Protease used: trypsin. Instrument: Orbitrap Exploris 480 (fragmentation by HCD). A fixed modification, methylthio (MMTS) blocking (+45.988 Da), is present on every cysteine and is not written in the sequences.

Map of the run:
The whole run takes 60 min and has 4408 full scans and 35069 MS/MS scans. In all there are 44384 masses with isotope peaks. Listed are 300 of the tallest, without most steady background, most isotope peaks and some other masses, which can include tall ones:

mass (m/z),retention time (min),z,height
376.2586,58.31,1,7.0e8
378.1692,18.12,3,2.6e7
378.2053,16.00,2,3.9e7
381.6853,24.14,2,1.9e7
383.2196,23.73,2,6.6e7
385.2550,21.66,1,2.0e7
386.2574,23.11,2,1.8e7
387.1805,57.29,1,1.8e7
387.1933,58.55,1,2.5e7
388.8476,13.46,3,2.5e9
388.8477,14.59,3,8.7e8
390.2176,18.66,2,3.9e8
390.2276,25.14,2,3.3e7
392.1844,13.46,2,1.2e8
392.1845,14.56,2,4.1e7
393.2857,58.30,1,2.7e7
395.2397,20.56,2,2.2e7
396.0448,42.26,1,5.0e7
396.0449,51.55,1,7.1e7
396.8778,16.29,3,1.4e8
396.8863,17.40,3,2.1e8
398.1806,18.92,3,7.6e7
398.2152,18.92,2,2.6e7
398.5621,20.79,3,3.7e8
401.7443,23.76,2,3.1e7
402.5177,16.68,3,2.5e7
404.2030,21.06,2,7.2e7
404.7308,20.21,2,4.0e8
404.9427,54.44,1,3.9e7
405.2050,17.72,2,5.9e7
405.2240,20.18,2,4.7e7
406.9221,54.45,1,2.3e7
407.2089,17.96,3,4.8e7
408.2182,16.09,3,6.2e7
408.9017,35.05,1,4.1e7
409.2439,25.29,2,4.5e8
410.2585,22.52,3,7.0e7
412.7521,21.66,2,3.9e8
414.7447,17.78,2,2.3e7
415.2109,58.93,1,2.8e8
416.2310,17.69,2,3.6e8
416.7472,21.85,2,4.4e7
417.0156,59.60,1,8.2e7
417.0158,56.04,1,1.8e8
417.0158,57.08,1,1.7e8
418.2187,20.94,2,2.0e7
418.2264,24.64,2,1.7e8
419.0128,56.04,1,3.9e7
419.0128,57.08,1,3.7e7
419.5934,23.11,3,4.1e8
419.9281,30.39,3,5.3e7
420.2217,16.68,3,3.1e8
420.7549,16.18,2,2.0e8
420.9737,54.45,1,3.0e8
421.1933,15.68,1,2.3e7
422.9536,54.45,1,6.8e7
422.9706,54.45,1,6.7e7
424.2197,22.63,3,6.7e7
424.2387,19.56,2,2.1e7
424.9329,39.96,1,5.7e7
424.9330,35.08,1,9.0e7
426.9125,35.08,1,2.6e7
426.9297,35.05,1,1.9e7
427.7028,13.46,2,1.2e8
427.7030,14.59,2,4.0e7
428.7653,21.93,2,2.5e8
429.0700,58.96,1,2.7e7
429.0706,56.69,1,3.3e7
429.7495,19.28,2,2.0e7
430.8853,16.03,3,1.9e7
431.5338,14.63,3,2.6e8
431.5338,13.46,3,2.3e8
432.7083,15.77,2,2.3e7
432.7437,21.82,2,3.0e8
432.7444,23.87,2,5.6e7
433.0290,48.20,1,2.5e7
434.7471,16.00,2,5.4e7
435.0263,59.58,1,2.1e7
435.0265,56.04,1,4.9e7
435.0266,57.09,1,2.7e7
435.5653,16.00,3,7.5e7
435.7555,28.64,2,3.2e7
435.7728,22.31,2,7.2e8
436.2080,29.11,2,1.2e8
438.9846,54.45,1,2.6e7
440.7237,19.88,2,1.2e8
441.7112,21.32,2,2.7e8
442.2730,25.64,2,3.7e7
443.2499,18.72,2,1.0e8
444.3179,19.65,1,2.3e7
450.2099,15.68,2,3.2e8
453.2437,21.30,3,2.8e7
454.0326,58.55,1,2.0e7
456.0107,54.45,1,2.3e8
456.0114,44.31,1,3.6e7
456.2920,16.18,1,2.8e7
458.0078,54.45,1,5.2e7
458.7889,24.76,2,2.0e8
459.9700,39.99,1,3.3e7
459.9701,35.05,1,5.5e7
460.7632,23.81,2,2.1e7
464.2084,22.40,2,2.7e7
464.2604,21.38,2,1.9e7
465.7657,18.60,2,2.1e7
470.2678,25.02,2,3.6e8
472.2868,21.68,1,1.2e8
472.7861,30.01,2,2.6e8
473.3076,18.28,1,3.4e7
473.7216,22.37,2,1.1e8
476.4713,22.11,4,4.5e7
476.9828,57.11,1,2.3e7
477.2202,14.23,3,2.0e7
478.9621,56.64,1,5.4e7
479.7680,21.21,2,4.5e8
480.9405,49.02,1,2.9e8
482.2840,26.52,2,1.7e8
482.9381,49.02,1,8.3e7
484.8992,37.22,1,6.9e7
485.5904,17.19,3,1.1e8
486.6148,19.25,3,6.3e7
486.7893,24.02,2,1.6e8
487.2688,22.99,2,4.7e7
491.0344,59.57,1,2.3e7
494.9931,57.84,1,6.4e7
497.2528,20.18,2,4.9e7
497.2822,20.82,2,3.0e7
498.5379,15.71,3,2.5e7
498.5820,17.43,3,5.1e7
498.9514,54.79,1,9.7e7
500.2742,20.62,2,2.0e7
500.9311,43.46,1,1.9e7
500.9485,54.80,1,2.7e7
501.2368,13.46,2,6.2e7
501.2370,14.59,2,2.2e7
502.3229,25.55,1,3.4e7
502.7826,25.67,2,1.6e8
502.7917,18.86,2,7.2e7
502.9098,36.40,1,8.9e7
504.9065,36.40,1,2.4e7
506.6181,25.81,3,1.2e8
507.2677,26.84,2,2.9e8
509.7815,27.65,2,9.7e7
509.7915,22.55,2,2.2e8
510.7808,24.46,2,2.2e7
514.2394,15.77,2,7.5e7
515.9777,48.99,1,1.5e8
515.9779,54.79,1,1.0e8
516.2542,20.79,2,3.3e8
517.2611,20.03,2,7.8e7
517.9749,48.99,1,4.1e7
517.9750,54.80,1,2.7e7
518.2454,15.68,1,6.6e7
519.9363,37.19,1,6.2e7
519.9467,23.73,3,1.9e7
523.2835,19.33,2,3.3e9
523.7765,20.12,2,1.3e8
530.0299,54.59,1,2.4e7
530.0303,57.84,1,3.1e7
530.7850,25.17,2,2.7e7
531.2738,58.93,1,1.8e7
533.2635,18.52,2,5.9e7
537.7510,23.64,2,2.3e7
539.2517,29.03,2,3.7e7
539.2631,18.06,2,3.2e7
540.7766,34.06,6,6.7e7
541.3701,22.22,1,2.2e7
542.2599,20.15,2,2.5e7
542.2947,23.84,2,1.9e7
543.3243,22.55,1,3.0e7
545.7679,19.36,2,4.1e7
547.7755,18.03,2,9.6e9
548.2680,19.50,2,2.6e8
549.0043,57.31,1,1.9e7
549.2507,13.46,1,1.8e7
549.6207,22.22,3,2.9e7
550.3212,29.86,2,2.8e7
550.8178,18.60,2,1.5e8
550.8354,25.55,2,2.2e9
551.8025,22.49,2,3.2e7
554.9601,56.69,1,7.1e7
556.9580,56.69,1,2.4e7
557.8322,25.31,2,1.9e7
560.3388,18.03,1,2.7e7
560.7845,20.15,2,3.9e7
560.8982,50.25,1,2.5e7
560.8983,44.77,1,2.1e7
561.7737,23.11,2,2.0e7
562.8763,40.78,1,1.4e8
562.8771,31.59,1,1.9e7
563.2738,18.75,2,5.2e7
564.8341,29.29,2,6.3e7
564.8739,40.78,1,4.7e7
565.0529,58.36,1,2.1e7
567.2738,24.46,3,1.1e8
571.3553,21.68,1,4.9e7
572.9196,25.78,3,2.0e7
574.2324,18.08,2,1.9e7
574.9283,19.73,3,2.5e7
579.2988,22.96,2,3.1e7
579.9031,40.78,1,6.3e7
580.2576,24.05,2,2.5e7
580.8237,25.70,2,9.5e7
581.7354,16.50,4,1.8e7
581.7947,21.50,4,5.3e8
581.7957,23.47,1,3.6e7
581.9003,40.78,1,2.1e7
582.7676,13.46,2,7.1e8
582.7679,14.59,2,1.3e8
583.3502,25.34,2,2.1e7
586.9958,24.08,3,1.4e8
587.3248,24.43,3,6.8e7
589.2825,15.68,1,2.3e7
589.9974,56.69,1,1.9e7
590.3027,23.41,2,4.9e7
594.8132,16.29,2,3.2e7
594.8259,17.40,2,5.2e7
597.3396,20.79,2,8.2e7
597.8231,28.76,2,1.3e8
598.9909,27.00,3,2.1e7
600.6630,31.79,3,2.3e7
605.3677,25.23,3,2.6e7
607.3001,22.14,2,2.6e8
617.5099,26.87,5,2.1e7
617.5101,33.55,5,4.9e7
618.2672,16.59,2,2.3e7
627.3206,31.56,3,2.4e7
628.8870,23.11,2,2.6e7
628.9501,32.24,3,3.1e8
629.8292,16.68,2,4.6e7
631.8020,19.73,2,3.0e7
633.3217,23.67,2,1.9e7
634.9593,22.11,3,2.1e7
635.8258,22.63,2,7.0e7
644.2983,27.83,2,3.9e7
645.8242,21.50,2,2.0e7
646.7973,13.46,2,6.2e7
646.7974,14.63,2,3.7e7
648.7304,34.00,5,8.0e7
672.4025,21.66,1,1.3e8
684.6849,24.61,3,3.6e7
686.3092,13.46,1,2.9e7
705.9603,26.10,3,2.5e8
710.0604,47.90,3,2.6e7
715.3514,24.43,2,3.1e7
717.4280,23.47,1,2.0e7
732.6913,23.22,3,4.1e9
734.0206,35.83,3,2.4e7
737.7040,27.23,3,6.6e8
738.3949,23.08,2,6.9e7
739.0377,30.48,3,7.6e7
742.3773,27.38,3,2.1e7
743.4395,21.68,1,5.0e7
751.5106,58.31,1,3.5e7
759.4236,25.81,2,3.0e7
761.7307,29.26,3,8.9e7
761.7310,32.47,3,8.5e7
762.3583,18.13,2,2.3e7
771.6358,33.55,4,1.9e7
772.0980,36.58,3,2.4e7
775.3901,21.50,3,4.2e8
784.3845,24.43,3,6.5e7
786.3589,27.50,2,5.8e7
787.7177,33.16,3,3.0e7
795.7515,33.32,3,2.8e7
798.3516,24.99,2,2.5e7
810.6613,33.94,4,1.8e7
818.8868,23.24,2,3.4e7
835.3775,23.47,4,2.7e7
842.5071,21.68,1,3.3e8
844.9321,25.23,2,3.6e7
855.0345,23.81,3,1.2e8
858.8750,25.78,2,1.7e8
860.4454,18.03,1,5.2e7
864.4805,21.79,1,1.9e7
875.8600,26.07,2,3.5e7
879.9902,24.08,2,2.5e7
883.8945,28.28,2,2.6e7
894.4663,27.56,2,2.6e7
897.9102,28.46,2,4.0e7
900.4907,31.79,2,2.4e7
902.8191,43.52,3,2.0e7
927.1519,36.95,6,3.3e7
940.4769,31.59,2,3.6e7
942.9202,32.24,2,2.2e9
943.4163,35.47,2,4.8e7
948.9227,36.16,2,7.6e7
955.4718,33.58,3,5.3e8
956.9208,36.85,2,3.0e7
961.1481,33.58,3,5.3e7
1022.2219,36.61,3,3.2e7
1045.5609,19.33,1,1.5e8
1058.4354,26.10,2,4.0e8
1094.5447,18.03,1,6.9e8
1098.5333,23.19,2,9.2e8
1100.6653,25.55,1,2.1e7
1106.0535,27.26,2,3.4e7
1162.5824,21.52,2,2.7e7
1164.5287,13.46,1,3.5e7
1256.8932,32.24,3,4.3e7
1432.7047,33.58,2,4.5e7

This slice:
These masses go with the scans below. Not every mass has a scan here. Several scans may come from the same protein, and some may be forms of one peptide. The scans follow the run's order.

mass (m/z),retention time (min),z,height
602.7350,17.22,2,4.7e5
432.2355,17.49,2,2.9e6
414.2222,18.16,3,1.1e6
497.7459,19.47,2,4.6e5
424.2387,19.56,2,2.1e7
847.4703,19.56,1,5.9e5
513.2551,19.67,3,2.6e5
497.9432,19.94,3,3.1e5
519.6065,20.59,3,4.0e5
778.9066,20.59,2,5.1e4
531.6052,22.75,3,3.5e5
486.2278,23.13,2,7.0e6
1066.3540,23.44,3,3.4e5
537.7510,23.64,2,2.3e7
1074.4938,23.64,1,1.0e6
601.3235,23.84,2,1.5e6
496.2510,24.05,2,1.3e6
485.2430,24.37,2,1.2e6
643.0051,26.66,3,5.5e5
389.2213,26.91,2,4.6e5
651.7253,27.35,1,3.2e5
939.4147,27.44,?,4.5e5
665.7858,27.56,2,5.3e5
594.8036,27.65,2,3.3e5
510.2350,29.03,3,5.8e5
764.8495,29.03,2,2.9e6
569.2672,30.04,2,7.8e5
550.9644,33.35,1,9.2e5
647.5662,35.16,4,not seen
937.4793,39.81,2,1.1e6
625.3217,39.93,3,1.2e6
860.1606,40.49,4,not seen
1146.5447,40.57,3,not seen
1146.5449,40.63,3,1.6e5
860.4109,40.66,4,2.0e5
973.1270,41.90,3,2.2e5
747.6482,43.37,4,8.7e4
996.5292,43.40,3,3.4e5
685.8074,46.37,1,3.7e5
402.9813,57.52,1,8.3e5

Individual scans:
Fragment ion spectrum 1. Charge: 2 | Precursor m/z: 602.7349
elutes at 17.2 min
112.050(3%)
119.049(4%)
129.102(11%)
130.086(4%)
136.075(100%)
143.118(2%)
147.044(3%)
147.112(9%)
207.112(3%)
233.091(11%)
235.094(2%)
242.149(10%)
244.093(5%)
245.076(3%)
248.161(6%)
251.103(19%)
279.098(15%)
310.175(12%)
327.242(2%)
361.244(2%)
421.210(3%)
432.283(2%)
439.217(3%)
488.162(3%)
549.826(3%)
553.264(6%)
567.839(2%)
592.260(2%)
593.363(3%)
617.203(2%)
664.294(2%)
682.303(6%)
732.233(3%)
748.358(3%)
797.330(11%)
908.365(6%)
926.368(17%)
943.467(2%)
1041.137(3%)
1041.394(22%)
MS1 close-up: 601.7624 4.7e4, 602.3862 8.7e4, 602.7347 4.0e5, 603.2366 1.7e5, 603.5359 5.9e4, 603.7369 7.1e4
Marked peaks: 147.112 = y1 | 310.175 = y2 | 439.217 = y3 | 553.264 = y4 | 682.303 = y5 | 797.330 = y6 | 926.368 = y7 | 1041.394 = y8 | 279.098 = b2 | 129.102 = y1-H2O | 130.086 = y1-NH3 | 421.210 = y3-H2O | 664.294 = y5-H2O | 908.365 = y7-H2O | 251.103 = a2 | 244.093 = int(EN) | 245.076 = int(DE) | 488.162 = int(EDEN) | 136.075 = immonium Y
Assignment: YDEDENEYK (0.99)

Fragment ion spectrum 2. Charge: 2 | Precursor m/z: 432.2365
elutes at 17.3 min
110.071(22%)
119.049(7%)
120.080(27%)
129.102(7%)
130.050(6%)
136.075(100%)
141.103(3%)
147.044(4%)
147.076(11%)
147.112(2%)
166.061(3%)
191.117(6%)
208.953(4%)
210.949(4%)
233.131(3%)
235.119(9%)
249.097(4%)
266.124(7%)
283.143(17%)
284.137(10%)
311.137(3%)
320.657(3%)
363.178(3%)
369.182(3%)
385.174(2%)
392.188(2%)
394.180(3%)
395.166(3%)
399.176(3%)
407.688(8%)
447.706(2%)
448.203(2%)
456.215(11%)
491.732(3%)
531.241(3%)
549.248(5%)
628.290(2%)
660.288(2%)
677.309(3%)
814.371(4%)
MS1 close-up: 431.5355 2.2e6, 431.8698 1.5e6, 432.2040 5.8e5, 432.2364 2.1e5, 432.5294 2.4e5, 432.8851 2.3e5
Marked peaks: 147.112 = y1 | 129.102 = y1-H2O | 233.131 = a2
Assignment: M(ox)LQIQSK (0.60)

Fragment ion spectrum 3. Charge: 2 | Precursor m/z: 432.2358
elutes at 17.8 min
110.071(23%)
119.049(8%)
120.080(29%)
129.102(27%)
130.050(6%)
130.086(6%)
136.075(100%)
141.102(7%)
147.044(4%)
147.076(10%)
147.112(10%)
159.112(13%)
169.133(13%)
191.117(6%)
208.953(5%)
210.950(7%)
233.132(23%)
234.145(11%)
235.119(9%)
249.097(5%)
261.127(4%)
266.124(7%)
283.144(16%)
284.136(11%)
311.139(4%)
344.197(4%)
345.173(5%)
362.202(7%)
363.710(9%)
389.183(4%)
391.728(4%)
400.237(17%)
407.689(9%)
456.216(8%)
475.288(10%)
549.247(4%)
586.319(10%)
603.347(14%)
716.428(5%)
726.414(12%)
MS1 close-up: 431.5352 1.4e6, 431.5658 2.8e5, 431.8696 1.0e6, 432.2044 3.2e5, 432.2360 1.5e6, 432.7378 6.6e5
Marked peaks: 147.112 = y1 | 234.145 = y2 | 362.202 = y3 | 475.288 = y4 | 603.347 = y5 | 716.428 = y6 | 261.127 = b2 | 389.183 = b3 | 129.102 = y1-H2O | 130.086 = y1-NH3 | 344.197 = y3-H2O | 345.173 = y3-NH3 | 586.319 = y5-NH3 | 233.132 = a2 | 400.237 = precursor-CH4SO^2
Assignment: M(ox)LQIQSK (0.99)

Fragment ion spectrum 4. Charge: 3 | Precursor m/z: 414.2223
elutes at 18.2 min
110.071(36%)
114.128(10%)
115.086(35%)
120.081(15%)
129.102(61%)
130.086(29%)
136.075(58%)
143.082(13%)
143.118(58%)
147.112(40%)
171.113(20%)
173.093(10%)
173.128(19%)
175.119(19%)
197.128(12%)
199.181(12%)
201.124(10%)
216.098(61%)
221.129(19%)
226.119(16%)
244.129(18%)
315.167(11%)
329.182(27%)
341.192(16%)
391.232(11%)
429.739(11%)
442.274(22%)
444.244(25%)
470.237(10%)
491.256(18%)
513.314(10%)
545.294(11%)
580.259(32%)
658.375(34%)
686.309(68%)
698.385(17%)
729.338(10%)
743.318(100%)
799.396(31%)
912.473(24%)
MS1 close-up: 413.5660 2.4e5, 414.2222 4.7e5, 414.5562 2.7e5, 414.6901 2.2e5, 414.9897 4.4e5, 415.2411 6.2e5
Marked peaks: 147.112 = y1 | 341.192 = y3 | 470.237 = y4 | 686.309 = y6 | 799.396 = y7 | 912.473 = y8 | 201.124 = b2 | 329.182 = b3 | 442.274 = b4 | 129.102 = y1-H2O | 130.086 = y1-NH3 | 173.128 = a2 | 110.071 = immonium H
Assignment: ISQLISEEHGK (0.99)

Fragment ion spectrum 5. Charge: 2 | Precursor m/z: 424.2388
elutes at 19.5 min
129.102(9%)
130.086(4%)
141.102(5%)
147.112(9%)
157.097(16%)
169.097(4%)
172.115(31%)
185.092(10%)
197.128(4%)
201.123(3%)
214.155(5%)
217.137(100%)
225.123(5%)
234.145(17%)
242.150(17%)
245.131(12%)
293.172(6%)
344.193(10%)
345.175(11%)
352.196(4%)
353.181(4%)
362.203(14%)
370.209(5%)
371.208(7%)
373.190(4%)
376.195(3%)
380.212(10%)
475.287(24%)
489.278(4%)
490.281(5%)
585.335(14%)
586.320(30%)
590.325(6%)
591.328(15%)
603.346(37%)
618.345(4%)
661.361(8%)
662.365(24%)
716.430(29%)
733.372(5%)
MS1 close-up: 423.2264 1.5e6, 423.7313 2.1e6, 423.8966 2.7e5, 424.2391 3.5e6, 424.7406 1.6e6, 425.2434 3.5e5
Against scan 3, this peptide measures about 15.99 Da lighter. Shared peaks include scan 3's y1, y2, y3, y4, y5 and y6. Moved by the same mass: that scan's b2 to 245.131, b3 to 373.190.
Marked peaks: 147.112 = y1 | 234.145 = y2 | 362.203 = y3 | 475.287 = y4 | 603.346 = y5 | 716.430 = y6 | 245.131 = b2 | 373.190 = b3 | 129.102 = y1-H2O | 130.086 = y1-NH3 | 344.193 = y3-H2O | 345.175 = y3-NH3 | 585.335 = y5-H2O | 586.320 = y5-NH3 | 293.172 = y5-H2O^2 | 217.137 = a2 | 214.155 = int(LQ-CO) | 242.150 = int(LQ) | 370.209 = int(QIQ)
Assignment: MLQIQSK (0.99)

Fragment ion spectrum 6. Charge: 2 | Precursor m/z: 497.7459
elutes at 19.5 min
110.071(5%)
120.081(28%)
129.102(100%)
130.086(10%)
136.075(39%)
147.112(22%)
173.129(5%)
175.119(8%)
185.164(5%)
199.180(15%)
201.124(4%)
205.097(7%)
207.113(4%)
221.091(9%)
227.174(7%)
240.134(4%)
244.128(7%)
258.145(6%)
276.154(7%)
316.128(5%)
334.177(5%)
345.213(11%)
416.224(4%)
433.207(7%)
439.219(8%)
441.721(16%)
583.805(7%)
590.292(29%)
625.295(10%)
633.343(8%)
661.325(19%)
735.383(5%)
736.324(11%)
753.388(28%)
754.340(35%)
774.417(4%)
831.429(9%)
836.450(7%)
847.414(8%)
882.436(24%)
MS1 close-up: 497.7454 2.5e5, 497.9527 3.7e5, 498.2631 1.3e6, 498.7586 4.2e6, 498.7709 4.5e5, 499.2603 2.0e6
Marked peaks: 147.112 = y1 | 276.154 = y2 | 847.414 = y9 | 205.097 = b2 | 129.102 = y1-H2O | 130.086 = y1-NH3 | 258.145 = y2-H2O | 120.081 = immonium F
Assignment: FGSIGAEGEK (0.90)

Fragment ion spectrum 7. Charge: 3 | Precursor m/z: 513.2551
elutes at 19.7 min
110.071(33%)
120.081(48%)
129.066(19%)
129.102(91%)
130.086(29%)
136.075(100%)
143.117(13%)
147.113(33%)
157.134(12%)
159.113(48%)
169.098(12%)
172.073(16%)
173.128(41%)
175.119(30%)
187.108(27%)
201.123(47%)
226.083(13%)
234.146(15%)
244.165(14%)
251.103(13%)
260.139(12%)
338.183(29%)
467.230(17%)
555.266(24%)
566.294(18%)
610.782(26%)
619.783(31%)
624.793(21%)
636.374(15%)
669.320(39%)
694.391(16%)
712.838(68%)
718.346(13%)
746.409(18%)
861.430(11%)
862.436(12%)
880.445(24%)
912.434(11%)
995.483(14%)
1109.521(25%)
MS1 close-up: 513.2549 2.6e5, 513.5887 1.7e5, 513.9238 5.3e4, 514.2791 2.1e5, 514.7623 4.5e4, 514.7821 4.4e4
Marked peaks: 175.119 = y1 | 338.183 = y2 | 467.230 = y3 | 566.294 = y4 | 694.391 = y5 | 995.483 = y8 | 1109.521 = y9 | 555.266 = y9^2 | 619.783 = y10^2 | 669.320 = y11^2 | 712.838 = y12^2 | 201.123 = b2 | 610.782 = y10-H2O^2 | 173.128 = a2 | 159.113 = int(SV-CO) | 169.098 = int(SV-H2O) | 187.108 = int(SV) | 136.075 = immonium Y
Assignment: ISVENEGDKVEYR (0.99)

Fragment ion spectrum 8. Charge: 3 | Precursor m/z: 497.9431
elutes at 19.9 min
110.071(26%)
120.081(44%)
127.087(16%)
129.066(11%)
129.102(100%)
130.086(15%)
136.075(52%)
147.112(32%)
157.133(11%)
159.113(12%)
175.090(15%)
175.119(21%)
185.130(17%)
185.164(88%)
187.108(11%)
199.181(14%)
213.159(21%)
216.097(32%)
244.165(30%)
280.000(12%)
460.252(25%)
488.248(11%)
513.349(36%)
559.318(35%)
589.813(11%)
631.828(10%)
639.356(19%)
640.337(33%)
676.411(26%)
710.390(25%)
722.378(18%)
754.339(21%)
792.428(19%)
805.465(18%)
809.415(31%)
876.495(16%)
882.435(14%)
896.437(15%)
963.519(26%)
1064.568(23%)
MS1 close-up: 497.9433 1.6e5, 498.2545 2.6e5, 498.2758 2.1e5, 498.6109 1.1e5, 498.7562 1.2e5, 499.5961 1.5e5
Marked peaks: 147.112 = y1 | 513.349 = y4 | 676.411 = y5 | 805.465 = y6 | 876.495 = y7 | 963.519 = y8 | 1064.568 = y9 | 589.813 = y10^2 | 640.337 = y11^2 | 213.159 = b2 | 129.102 = y1-H2O | 130.086 = y1-NH3 | 631.828 = y11-NH3^2 | 185.164 = a2 | 216.097 = int(TN) | 136.075 = immonium Y
Assignment: VITNTSAEYPLRK (0.99)

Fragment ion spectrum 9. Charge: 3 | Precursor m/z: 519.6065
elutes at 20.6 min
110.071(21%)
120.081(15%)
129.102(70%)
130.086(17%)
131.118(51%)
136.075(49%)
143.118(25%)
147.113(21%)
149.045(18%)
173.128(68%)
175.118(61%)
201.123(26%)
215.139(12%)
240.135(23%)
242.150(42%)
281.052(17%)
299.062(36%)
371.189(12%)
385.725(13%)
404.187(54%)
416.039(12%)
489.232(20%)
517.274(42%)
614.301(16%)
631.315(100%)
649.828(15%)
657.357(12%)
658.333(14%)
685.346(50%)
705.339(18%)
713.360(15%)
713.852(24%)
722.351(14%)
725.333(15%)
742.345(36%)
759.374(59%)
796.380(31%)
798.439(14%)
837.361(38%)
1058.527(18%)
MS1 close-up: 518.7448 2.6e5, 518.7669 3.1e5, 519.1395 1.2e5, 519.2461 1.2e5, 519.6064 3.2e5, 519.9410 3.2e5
Marked peaks: 175.118 = y1 | 404.187 = y3 | 517.274 = y4 | 631.315 = y5 | 759.374 = y6 | 1058.527 = y9 | 658.333 = y11^2 | 722.351 = y12^2 | 242.150 = b2 | 371.189 = b3 | 685.346 = b6 | 798.439 = b7 | 614.301 = y5-NH3 | 742.345 = y6-NH3 | 649.828 = y11-NH3^2 | 713.360 = y12-H2O^2 | 713.852 = y12-NH3^2 | 657.357 = a6
Assignment: LQEKDALQNLNDR (0.99)

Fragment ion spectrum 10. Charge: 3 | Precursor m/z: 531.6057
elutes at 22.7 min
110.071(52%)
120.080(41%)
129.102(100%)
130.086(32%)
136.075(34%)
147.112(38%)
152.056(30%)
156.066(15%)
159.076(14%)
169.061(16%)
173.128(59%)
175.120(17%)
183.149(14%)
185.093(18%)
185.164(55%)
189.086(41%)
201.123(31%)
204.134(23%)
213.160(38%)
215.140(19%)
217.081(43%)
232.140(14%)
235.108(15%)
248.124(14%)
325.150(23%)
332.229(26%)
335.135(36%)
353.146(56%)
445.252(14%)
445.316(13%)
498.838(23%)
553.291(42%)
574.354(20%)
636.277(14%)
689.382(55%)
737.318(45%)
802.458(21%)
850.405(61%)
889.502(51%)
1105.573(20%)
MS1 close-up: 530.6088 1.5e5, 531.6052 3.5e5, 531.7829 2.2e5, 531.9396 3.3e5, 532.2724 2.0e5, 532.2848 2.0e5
Marked peaks: -
Assignment: unassigned

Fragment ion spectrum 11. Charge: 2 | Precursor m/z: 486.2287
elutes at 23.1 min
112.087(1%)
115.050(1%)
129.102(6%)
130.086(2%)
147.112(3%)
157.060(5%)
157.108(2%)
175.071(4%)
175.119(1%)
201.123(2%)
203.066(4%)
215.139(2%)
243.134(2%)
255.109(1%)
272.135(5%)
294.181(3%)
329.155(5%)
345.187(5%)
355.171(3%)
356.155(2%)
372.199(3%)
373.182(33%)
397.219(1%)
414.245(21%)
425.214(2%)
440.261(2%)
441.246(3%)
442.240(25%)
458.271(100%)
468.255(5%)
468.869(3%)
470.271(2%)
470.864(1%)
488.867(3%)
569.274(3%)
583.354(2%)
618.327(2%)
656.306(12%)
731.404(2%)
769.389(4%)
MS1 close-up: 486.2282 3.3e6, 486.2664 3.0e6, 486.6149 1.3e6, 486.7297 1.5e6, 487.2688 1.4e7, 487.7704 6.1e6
Marked peaks: 147.112 = y1 | 294.181 = y2 | 569.274 = y5 | 656.306 = y6 | 769.389 = y7 | 203.066 = b2 | 129.102 = y1-H2O | 130.086 = y1-NH3 | 175.071 = a2
Assignment: SDISGSMFK (0.90)

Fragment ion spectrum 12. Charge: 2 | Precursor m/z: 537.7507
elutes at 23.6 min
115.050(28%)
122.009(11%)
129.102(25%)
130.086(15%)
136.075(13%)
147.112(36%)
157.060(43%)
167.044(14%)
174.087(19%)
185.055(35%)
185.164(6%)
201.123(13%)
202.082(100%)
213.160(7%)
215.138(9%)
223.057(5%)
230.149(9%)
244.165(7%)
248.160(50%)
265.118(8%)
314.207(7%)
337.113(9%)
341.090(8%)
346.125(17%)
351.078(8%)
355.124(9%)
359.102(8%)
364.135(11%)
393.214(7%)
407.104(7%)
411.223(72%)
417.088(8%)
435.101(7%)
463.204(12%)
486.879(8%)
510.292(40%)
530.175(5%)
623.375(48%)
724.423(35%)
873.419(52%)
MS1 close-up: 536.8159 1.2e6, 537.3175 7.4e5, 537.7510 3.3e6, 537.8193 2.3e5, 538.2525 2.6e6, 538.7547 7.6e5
Marked peaks: 147.112 = y1 | 248.160 = y2 | 411.223 = y3 | 510.292 = y4 | 623.375 = y5 | 724.423 = y6 | 873.419 = y7 | 202.082 = b2 | 351.078 = b3 | 129.102 = y1-H2O | 130.086 = y1-NH3 | 230.149 = y2-H2O | 393.214 = y3-H2O | 185.055 = b2-NH3 | 435.101 = b4-NH3 | 174.087 = a2 | 185.164 = int(LV-CO) | 213.160 = int(LV) | 215.138 = int(TL) | 265.118 = int(YT) | 314.207 = int(TLV) | 346.125 = int(CTL-H2O) | 364.135 = int(CTL) | 463.204 = int(CTLV) | 136.075 = immonium Y
Assignment: SNCTLVYTK (0.99)

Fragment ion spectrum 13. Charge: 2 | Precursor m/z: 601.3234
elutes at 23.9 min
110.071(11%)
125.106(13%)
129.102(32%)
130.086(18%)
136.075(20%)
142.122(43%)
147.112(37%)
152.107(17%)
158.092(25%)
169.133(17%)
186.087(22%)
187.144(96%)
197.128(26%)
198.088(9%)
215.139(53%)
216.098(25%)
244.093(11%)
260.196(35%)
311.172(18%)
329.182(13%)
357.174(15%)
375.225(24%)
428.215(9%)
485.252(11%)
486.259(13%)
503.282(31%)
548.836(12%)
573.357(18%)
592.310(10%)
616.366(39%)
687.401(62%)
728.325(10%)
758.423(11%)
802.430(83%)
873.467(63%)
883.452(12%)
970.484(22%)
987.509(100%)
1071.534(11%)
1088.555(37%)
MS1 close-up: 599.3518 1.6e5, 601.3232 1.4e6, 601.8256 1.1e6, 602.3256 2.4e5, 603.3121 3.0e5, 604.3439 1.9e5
Marked peaks: 147.112 = y1 | 260.196 = y2 | 375.225 = y3 | 503.282 = y4 | 616.366 = y5 | 687.401 = y6 | 802.430 = y7 | 873.467 = y8 | 987.509 = y9 | 1088.555 = y10 | 215.139 = b2 | 329.182 = b3 | 129.102 = y1-H2O | 130.086 = y1-NH3 | 486.259 = y4-NH3 | 970.484 = y9-NH3 | 485.252 = y9-H2O^2 | 1071.534 = y10-NH3 | 197.128 = b2-H2O | 311.172 = b3-H2O | 187.144 = a2 | 158.092 = int(NA-CO) | 186.087 = int(NA) | 198.088 = int(TN-H2O) | 216.098 = int(TN) | 244.093 = int(QD) | 357.174 = int(LQD) | 428.215 = int(DALQ)
Assignment: LTNADALQDLK (0.99)

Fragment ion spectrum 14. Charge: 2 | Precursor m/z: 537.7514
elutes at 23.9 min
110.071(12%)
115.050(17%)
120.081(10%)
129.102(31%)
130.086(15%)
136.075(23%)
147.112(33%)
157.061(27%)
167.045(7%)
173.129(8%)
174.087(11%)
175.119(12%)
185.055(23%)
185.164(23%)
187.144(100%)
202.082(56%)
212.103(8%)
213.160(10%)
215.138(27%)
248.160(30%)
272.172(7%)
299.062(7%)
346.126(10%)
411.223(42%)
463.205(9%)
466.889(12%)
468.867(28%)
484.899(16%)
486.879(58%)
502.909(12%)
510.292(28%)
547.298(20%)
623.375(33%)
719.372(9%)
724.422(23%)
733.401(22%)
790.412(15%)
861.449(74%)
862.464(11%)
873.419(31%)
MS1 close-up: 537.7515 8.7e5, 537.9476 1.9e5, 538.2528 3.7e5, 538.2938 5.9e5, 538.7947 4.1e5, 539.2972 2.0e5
The same precursor as scan 12 and at about the same time. Recurring here: scan 12's b2, y1, y2, y3, y4, y5, y6 and y7.
Marked peaks: 147.112 = y1 | 248.160 = y2 | 411.223 = y3 | 510.292 = y4 | 623.375 = y5 | 724.422 = y6 | 873.419 = y7 | 202.082 = b2 | 129.102 = y1-H2O | 130.086 = y1-NH3 | 185.055 = b2-NH3 | 174.087 = a2 | 463.205 = int(CTLV) | 136.075 = immonium Y
Assignment: SNCTLVYTK (0.99)

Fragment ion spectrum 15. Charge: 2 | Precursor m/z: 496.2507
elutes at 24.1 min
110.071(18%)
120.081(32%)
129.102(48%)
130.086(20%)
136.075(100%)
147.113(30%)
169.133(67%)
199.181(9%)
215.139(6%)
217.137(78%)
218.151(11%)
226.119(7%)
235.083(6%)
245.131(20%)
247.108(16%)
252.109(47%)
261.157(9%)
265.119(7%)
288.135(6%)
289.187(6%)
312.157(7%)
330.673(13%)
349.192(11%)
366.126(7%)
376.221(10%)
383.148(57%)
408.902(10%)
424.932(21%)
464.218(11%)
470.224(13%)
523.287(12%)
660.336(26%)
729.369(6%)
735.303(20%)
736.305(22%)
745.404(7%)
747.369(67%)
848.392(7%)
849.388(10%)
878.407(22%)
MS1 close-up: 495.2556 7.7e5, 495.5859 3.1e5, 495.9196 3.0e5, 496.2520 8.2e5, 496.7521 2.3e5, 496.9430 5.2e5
Marked peaks: 147.113 = y1 | 349.192 = y3 | 464.218 = y4 | 660.336 = y6 | 330.673 = y6^2 | 747.369 = y7 | 878.407 = y8 | 245.131 = b2 | 129.102 = y1-H2O | 130.086 = y1-NH3 | 217.137 = a2 | 312.157 = int(PVD)
Assignment: IMSPVDAMK (0.99)
Probably co-isolated: YNREGDLLFSAAK/3 at m/z 495.26, with 218.151 = y2 | 289.187 = y3 | 376.221 = y4 | 523.287 = y5 | 735.303 = b6 | 848.392 = b7

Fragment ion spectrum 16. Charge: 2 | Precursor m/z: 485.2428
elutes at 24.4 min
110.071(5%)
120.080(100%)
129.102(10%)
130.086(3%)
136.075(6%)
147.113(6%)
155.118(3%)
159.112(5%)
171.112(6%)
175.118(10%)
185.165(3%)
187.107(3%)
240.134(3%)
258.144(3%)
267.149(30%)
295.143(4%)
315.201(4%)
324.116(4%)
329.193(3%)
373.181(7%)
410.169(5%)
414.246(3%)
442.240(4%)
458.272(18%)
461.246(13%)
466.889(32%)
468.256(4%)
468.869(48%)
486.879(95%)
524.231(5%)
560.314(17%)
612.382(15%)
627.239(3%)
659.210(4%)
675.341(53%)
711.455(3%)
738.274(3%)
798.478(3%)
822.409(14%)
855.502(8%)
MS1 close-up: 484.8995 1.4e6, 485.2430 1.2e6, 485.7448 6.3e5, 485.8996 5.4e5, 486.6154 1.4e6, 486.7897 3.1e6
Marked peaks: 175.118 = y1 | 461.246 = y4 | 560.314 = y5 | 675.341 = y6 | 822.409 = y7 | 295.143 = b2 | 410.169 = b3 | 267.149 = a2 | 120.080 = immonium F
Assignment: FFDVTNAR (0.99)

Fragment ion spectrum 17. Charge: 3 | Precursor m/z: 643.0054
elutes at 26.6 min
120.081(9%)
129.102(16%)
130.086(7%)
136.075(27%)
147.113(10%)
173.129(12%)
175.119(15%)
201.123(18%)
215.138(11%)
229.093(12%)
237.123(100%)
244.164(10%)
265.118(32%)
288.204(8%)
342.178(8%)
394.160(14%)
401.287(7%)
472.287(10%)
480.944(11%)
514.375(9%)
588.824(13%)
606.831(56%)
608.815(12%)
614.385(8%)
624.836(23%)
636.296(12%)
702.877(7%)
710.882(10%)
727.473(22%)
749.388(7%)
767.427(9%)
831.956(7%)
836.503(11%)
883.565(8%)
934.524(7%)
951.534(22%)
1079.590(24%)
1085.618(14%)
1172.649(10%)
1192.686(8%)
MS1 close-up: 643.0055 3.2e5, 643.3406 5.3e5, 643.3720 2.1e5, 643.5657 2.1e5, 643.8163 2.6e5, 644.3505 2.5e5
Marked peaks: 175.119 = y1 | 288.204 = y2 | 401.287 = y3 | 514.375 = y4 | 836.503 = y7 | 951.534 = y8 | 1079.590 = y9 | 1192.686 = y10 | 710.882 = y12^2 | 767.427 = y13^2 | 831.956 = y14^2 | 265.118 = b2 | 394.160 = b3 | 934.524 = y8-NH3 | 237.123 = a2 | 229.093 = int(NN) | 342.178 = int(INN) | 136.075 = immonium Y
Assignment: TYEINNLQDANHLIIR (0.99)

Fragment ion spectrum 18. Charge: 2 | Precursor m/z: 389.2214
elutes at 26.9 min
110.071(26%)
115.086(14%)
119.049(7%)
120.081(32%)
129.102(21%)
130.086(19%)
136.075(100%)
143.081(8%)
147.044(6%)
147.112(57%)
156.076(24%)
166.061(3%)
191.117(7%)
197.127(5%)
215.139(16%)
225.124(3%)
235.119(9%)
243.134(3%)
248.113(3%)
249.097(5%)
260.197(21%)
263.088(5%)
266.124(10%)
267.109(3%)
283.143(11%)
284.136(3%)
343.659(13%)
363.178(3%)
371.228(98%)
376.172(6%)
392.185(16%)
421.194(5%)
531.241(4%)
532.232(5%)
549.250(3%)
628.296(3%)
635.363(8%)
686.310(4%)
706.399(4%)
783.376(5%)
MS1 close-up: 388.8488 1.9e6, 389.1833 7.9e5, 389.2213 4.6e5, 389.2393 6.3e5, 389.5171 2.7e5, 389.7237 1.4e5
Marked peaks: 147.112 = y1 | 260.197 = y2 | 635.363 = y5 | 706.399 = y6 | 143.081 = b2 | 129.102 = y1-H2O | 130.086 = y1-NH3 | 115.086 = a2 | 376.172 = int(CLL)
Assignment: AACLLIK (0.95)

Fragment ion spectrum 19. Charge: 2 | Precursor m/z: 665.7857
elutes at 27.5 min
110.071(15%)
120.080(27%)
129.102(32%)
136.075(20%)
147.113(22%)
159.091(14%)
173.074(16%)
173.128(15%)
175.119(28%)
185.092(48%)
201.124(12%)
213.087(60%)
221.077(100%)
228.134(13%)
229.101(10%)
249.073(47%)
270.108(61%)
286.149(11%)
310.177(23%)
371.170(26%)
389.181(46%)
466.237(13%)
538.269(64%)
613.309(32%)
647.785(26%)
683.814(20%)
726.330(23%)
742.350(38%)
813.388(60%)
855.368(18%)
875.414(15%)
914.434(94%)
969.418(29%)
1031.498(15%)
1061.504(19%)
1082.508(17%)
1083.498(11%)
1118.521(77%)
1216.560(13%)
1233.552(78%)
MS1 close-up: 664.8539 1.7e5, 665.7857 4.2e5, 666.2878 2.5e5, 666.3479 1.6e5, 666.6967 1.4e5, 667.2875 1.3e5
Marked peaks: 147.113 = y1 | 310.177 = y2 | 538.269 = y4 | 726.330 = y6 | 855.368 = y7 | 969.418 = y8 | 1082.508 = y9 | 249.073 = b2 | 129.102 = y1-H2O | 221.077 = a2 | 136.075 = immonium Y
Assignment: CVLNEGMPMYK (0.99)

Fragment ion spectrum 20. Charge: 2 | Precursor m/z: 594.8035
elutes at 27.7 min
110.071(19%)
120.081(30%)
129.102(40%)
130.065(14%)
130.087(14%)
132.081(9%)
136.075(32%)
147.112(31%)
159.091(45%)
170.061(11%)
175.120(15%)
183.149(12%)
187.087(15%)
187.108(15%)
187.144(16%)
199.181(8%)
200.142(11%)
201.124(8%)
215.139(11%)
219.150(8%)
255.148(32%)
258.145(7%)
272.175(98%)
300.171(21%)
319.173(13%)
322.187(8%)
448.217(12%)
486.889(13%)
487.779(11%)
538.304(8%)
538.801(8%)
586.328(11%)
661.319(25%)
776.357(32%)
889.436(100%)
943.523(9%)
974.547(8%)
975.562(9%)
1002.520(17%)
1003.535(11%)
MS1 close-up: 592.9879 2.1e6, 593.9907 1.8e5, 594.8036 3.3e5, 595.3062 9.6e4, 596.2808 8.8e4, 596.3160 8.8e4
Marked peaks: 175.120 = y1 | 319.173 = y3 | 448.217 = y4 | 661.319 = y6 | 776.357 = y7 | 889.436 = y8 | 1002.520 = y9 | 300.171 = b2 | 272.175 = a2 | 159.091 = immonium W
Assignment: WILDNVEGSR (0.99)

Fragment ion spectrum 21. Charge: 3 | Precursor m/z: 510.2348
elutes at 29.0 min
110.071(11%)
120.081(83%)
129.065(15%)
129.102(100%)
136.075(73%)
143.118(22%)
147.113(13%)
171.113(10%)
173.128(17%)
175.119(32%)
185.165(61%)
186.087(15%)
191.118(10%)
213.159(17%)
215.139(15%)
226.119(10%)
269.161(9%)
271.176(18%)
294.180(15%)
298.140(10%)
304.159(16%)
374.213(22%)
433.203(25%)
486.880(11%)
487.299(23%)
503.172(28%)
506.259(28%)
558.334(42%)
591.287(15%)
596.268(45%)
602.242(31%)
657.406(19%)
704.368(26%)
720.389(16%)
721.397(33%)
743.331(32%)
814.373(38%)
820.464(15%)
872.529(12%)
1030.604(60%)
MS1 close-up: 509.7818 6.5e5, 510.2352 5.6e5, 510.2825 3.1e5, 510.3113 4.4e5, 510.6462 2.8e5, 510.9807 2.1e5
Marked peaks: 175.119 = y1 | 304.159 = y2 | 433.203 = y3 | 596.268 = y4 | 743.331 = y5 | 814.373 = y6 | 503.172 = b4 | 602.242 = b5 | 120.081 = immonium F | 136.075 = immonium Y
Assignment: CPQQVIAFYEER (0.99)
Probably co-isolated: IVGTKPLYVALAQR/3 at m/z 510.31, with 213.159 = b2 | 374.213 = y3 | 487.299 = y4 | 558.334 = y5 | 657.406 = y6 | 820.464 = y7 | 872.529 = b8 | 1030.604 = y9

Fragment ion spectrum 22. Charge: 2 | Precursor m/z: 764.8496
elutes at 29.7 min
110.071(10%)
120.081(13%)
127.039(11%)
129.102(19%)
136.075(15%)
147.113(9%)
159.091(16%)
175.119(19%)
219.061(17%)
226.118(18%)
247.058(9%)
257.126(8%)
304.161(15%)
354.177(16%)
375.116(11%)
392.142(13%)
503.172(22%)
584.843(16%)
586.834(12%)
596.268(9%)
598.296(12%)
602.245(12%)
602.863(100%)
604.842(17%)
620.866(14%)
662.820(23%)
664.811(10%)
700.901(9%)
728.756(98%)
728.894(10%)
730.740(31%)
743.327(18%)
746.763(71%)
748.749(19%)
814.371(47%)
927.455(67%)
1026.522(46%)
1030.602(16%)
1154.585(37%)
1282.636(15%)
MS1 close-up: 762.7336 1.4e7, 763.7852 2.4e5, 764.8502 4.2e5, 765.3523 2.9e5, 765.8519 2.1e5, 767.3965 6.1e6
The same neutral mass as scan 21, in a different charge state. Recurring here: scan 21's b4, b5, y1, y2, y4, y5 and y6.
Marked peaks: 175.119 = y1 | 304.161 = y2 | 596.268 = y4 | 743.327 = y5 | 814.371 = y6 | 927.455 = y7 | 1026.522 = y8 | 1154.585 = y9 | 1282.636 = y10 | 247.058 = b2 | 375.116 = b3 | 503.172 = b4 | 602.245 = b5 | 219.061 = a2 | 354.177 = int(PQQ) | 120.081 = immonium F | 136.075 = immonium Y
Assignment: CPQQVIAFYEER (0.99)

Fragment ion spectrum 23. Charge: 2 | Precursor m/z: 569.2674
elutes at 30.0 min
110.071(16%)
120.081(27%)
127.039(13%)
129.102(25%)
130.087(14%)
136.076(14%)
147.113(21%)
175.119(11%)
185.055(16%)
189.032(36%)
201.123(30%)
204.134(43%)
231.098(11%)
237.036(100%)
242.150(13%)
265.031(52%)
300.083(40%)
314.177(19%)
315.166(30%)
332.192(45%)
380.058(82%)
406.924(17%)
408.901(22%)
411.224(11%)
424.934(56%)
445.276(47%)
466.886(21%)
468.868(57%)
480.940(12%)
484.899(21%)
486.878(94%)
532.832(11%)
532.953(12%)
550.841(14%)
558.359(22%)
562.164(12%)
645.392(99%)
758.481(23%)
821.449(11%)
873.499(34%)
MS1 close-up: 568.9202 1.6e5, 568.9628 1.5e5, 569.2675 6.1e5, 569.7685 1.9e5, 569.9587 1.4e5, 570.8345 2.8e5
Marked peaks: 147.113 = y1 | 204.134 = y2 | 332.192 = y3 | 445.276 = y4 | 558.359 = y5 | 645.392 = y6 | 758.481 = y7 | 873.499 = y8 | 265.031 = b2 | 380.058 = b3 | 129.102 = y1-H2O | 130.087 = y1-NH3 | 315.166 = y3-NH3 | 562.164 = b5-H2O | 237.036 = a2 | 201.123 = int(LS) | 242.150 = int(IQ)
Assignment: DCDLSIIQGK (0.99)

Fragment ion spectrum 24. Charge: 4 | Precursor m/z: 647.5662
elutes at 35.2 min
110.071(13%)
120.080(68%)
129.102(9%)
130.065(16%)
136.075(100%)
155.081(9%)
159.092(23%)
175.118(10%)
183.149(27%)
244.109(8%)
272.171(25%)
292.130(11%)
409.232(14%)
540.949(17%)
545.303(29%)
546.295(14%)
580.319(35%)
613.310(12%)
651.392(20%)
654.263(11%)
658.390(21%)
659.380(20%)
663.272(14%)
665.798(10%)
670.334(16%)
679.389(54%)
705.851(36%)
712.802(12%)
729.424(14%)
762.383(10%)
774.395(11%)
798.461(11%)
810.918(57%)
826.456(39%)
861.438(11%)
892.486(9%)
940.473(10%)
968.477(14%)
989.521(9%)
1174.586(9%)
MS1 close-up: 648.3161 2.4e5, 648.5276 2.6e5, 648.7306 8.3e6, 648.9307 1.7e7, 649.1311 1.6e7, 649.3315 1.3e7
Marked peaks: 175.118 = y1 | 545.303 = y5 | 658.390 = y6 | 729.424 = y7 | 892.486 = y8 | 663.272 = b12-H2O^2 | 712.802 = b13-H2O^2 | 110.071 = immonium H | 120.080 = immonium F | 136.075 = immonium Y
Assignment: GFIHVDDHCATTVPGVYAIGDVVR (0.60)

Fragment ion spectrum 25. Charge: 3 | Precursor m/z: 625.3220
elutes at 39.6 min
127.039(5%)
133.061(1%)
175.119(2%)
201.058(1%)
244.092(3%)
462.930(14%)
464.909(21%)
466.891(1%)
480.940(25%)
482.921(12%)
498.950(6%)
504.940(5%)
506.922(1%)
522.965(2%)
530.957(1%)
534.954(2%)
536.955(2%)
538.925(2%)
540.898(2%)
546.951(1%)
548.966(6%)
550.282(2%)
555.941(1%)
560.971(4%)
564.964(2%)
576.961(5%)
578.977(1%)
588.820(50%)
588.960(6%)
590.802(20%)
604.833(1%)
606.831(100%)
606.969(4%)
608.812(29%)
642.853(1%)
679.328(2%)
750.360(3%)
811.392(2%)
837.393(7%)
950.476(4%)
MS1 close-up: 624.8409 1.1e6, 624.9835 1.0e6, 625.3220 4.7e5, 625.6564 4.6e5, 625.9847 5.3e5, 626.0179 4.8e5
Marked peaks: 175.119 = y1 | 550.282 = y4 | 679.328 = y5 | 750.360 = y6 | 837.393 = y7 | 950.476 = y8 | 588.820 = y10^2 | 244.092 = b2 | 811.392 = b8
Assignment: DQVNPGSLILSAEMMLR (0.99)

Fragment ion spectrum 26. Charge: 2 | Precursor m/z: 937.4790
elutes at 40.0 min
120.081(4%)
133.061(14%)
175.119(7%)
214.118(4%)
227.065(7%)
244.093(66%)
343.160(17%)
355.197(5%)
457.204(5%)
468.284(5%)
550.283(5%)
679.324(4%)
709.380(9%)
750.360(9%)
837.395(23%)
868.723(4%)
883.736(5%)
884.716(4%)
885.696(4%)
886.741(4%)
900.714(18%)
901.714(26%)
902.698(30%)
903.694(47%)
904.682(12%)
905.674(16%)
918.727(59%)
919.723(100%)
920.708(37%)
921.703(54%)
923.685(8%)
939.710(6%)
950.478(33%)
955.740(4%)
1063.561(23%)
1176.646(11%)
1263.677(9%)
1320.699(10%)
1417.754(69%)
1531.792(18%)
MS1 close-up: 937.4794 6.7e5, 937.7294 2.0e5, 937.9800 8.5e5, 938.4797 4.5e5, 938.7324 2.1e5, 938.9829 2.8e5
Same neutral mass as scan 25, in a different charge state and at about the same time. The peaks in common include scan 25's b2, y1, y4, y5, y6, y7 and y8.
Marked peaks: 175.119 = y1 | 550.283 = y4 | 679.324 = y5 | 750.360 = y6 | 837.395 = y7 | 950.478 = y8 | 1063.561 = y9 | 1176.646 = y10 | 1263.677 = y11 | 1320.699 = y12 | 1417.754 = y13 | 709.380 = y13^2 | 1531.792 = y14 | 244.093 = b2 | 343.160 = b3 | 457.204 = b4 | 227.065 = b2-NH3 | 214.118 = int(VN) | 355.197 = int(PGSL) | 468.284 = int(PGSLI)
Assignment: DQVNPGSLILSAEMMLR (0.99)

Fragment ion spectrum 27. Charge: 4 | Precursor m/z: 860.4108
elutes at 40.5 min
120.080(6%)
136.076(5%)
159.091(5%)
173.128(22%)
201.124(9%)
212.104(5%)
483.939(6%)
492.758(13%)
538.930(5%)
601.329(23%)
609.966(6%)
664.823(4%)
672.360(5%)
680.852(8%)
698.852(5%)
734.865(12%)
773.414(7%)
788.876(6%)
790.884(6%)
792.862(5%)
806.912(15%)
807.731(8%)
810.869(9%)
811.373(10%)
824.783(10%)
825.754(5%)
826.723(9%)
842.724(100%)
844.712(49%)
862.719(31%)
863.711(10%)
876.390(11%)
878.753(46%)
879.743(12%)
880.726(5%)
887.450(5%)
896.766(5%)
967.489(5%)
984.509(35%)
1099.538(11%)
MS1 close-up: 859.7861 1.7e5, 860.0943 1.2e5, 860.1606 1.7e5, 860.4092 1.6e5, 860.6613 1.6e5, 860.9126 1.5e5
Marked peaks: 601.329 = y5 | 672.360 = y6 | 773.414 = y7 | 887.450 = y8 | 984.509 = y9 | 492.758 = y9^2 | 1099.538 = y10 | 201.124 = b2 | 810.869 = b14^2 | 876.390 = b15^2 | 967.489 = y9-NH3 | 173.128 = a2 | 120.080 = immonium F | 811.373 = b14^2+i
Assignment: TVEDNGMLRFEVDNMIVCLIDPNTAPLSER isolated at M+1 (0.90)

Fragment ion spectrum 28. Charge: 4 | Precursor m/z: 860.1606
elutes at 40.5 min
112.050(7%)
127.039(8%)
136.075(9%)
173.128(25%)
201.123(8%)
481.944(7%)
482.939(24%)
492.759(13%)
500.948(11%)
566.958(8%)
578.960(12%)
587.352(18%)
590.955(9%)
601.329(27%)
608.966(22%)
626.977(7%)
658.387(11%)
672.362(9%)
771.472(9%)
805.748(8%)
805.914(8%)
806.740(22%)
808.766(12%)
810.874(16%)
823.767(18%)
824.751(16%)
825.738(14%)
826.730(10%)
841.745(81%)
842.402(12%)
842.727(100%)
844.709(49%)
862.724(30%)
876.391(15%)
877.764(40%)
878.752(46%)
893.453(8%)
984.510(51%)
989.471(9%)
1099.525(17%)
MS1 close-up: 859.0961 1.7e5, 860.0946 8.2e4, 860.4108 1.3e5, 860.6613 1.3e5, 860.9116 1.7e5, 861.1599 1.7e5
Marked peaks: 601.329 = y5 | 672.362 = y6 | 984.510 = y9 | 492.759 = y9^2 | 1099.525 = y10 | 201.123 = b2 | 810.874 = b14^2 | 876.391 = b15^2 | 173.128 = a2
Assignment: TVEDNGMLRFEVDNMIVCLIDPNTAPLSER (0.60)

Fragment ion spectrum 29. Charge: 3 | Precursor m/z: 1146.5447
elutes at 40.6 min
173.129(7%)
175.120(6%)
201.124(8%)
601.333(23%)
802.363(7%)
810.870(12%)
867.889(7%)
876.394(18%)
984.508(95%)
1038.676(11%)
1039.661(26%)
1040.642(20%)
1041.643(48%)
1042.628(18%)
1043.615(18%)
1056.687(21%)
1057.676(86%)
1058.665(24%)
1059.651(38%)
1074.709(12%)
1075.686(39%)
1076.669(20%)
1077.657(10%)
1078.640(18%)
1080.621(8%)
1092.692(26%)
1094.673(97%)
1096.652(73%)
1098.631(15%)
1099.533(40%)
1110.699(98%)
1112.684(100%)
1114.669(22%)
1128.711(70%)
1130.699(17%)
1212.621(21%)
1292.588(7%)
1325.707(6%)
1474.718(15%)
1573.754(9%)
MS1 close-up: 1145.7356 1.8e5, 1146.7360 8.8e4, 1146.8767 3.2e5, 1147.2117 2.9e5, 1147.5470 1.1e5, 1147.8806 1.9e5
Marked peaks: 175.120 = y1 | 601.333 = y5 | 984.508 = y9 | 1099.533 = y10 | 1212.621 = y11 | 1325.707 = y12 | 1474.718 = y13 | 1573.754 = y14 | 201.124 = b2 | 1292.588 = b11 | 810.870 = b14^2 | 876.394 = b15^2 | 802.363 = b14-NH3^2 | 867.889 = b15-NH3^2 | 173.129 = a2
Assignment: TVEDNGMLRFEVDNMIVCLIDPNTAPLSER (0.90)

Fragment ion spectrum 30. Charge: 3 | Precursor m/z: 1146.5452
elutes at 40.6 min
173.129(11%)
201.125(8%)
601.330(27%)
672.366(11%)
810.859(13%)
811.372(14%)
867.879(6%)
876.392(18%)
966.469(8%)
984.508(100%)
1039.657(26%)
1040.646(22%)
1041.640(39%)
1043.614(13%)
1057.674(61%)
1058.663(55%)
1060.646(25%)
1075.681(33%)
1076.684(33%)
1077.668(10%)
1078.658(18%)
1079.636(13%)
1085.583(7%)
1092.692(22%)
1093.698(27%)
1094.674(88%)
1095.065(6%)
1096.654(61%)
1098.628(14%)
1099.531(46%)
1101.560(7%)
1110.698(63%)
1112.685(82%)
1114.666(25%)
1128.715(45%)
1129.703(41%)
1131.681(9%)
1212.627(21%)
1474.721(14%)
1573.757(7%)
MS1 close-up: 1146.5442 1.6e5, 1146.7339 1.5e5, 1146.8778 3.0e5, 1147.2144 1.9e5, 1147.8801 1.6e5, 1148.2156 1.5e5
Same precursor as scan 29 and at about the same time. Recurring here: scan 29's b14^2, b15^2, y5, y9, y10, y11, y13 and y14.
Marked peaks: 601.330 = y5 | 672.366 = y6 | 984.508 = y9 | 1099.531 = y10 | 1212.627 = y11 | 1474.721 = y13 | 1573.757 = y14 | 966.469 = y17^2 | 201.125 = b2 | 810.859 = b14^2 | 876.392 = b15^2 | 867.879 = b15-NH3^2 | 173.129 = a2
Assignment: TVEDNGMLRFEVDNMIVCLIDPNTAPLSER (0.90)

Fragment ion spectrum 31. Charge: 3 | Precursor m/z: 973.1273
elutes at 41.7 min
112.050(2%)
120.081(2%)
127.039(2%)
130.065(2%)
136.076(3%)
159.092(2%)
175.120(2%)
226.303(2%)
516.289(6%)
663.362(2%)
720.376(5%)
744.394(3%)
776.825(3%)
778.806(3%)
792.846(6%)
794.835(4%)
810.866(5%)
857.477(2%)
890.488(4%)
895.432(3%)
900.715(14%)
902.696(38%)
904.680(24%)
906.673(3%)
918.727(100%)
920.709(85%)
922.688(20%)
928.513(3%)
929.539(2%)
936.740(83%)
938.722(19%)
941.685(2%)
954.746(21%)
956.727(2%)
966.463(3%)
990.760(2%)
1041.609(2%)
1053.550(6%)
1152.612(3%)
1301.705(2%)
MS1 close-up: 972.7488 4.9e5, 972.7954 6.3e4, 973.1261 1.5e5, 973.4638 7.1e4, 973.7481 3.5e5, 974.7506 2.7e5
Marked peaks: 175.120 = y1 | 516.289 = y4 | 663.362 = y5 | 720.376 = y6 | 890.488 = y8 | 1053.550 = y9 | 1152.612 = y10 | 120.081 = immonium F | 136.076 = immonium Y
Assignment: CLEDGIVETAAEADMGLVYGIGFPPFR isolated at M+1 (0.90)

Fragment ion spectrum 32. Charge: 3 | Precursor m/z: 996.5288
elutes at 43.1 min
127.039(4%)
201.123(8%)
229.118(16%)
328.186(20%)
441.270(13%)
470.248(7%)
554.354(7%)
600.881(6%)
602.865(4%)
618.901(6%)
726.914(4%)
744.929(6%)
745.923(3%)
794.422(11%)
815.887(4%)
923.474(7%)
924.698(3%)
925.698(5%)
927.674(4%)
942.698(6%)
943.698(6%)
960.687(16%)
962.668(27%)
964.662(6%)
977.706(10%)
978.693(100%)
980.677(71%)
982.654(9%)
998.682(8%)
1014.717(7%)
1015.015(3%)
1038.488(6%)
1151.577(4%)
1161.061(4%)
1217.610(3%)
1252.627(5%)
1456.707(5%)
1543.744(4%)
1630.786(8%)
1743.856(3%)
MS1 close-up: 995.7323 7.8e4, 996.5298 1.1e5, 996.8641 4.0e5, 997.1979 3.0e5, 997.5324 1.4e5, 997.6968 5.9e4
Marked peaks: 470.248 = y4 | 794.422 = y7 | 923.474 = y8 | 1038.488 = y9 | 1151.577 = y10 | 1252.627 = y11 | 1456.707 = y13 | 1543.744 = y14 | 1630.786 = y15 | 815.887 = y15^2 | 1743.856 = y16 | 1015.015 = y19^2 | 1161.061 = y21^2 | 1217.610 = y22^2 | 229.118 = b2 | 328.186 = b3 | 441.270 = b4 | 554.354 = b5 | 201.123 = a2
Assignment: DLVILLYETALLSSGFTLDEPQVHASR (0.99)

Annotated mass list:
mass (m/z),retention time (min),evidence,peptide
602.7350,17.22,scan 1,YDEDENEYK
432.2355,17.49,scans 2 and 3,M(ox)LQIQSK
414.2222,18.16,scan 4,ISQLISEEHGK
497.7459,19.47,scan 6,FGSIGAEGEK
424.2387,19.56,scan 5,MLQIQSK
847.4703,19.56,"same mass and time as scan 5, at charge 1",MLQIQSK
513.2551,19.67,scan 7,ISVENEGDKVEYR
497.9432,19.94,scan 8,VITNTSAEYPLRK
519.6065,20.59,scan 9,LQEKDALQNLNDR
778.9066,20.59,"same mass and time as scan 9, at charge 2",LQEKDALQNLNDR
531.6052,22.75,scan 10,unknown
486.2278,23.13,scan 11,SDISGSMFK
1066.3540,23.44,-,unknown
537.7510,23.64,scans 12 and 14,SNCTLVYTK
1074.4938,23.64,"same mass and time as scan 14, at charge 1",SNCTLVYTK
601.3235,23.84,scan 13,LTNADALQDLK
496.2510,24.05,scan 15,IMSPVDAMK
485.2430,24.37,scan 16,FFDVTNAR
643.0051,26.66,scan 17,TYEINNLQDANHLIIR
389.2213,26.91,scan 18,AACLLIK
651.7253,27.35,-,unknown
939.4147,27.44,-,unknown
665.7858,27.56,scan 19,CVLNEGMPMYK
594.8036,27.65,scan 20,WILDNVEGSR
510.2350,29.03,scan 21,CPQQVIAFYEER
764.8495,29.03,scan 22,CPQQVIAFYEER
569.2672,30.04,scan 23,DCDLSIIQGK
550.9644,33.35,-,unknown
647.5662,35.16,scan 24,GFIHVDDHCATTVPGVYAIGDVVR (uncertain)
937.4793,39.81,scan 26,DQVNPGSLILSAEMMLR
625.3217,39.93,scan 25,DQVNPGSLILSAEMMLR
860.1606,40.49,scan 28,TVEDNGMLRFEVDNMIVCLIDPNTAPLSER (uncertain)
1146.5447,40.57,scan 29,TVEDNGMLRFEVDNMIVCLIDPNTAPLSER
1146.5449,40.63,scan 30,TVEDNGMLRFEVDNMIVCLIDPNTAPLSER
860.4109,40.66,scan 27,TVEDNGMLRFEVDNMIVCLIDPNTAPLSER isolated at M+1
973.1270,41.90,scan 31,CLEDGIVETAAEADMGLVYGIGFPPFR isolated at M+1
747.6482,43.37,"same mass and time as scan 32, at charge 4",DLVILLYETALLSSGFTLDEPQVHASR
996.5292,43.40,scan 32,DLVILLYETALLSSGFTLDEPQVHASR
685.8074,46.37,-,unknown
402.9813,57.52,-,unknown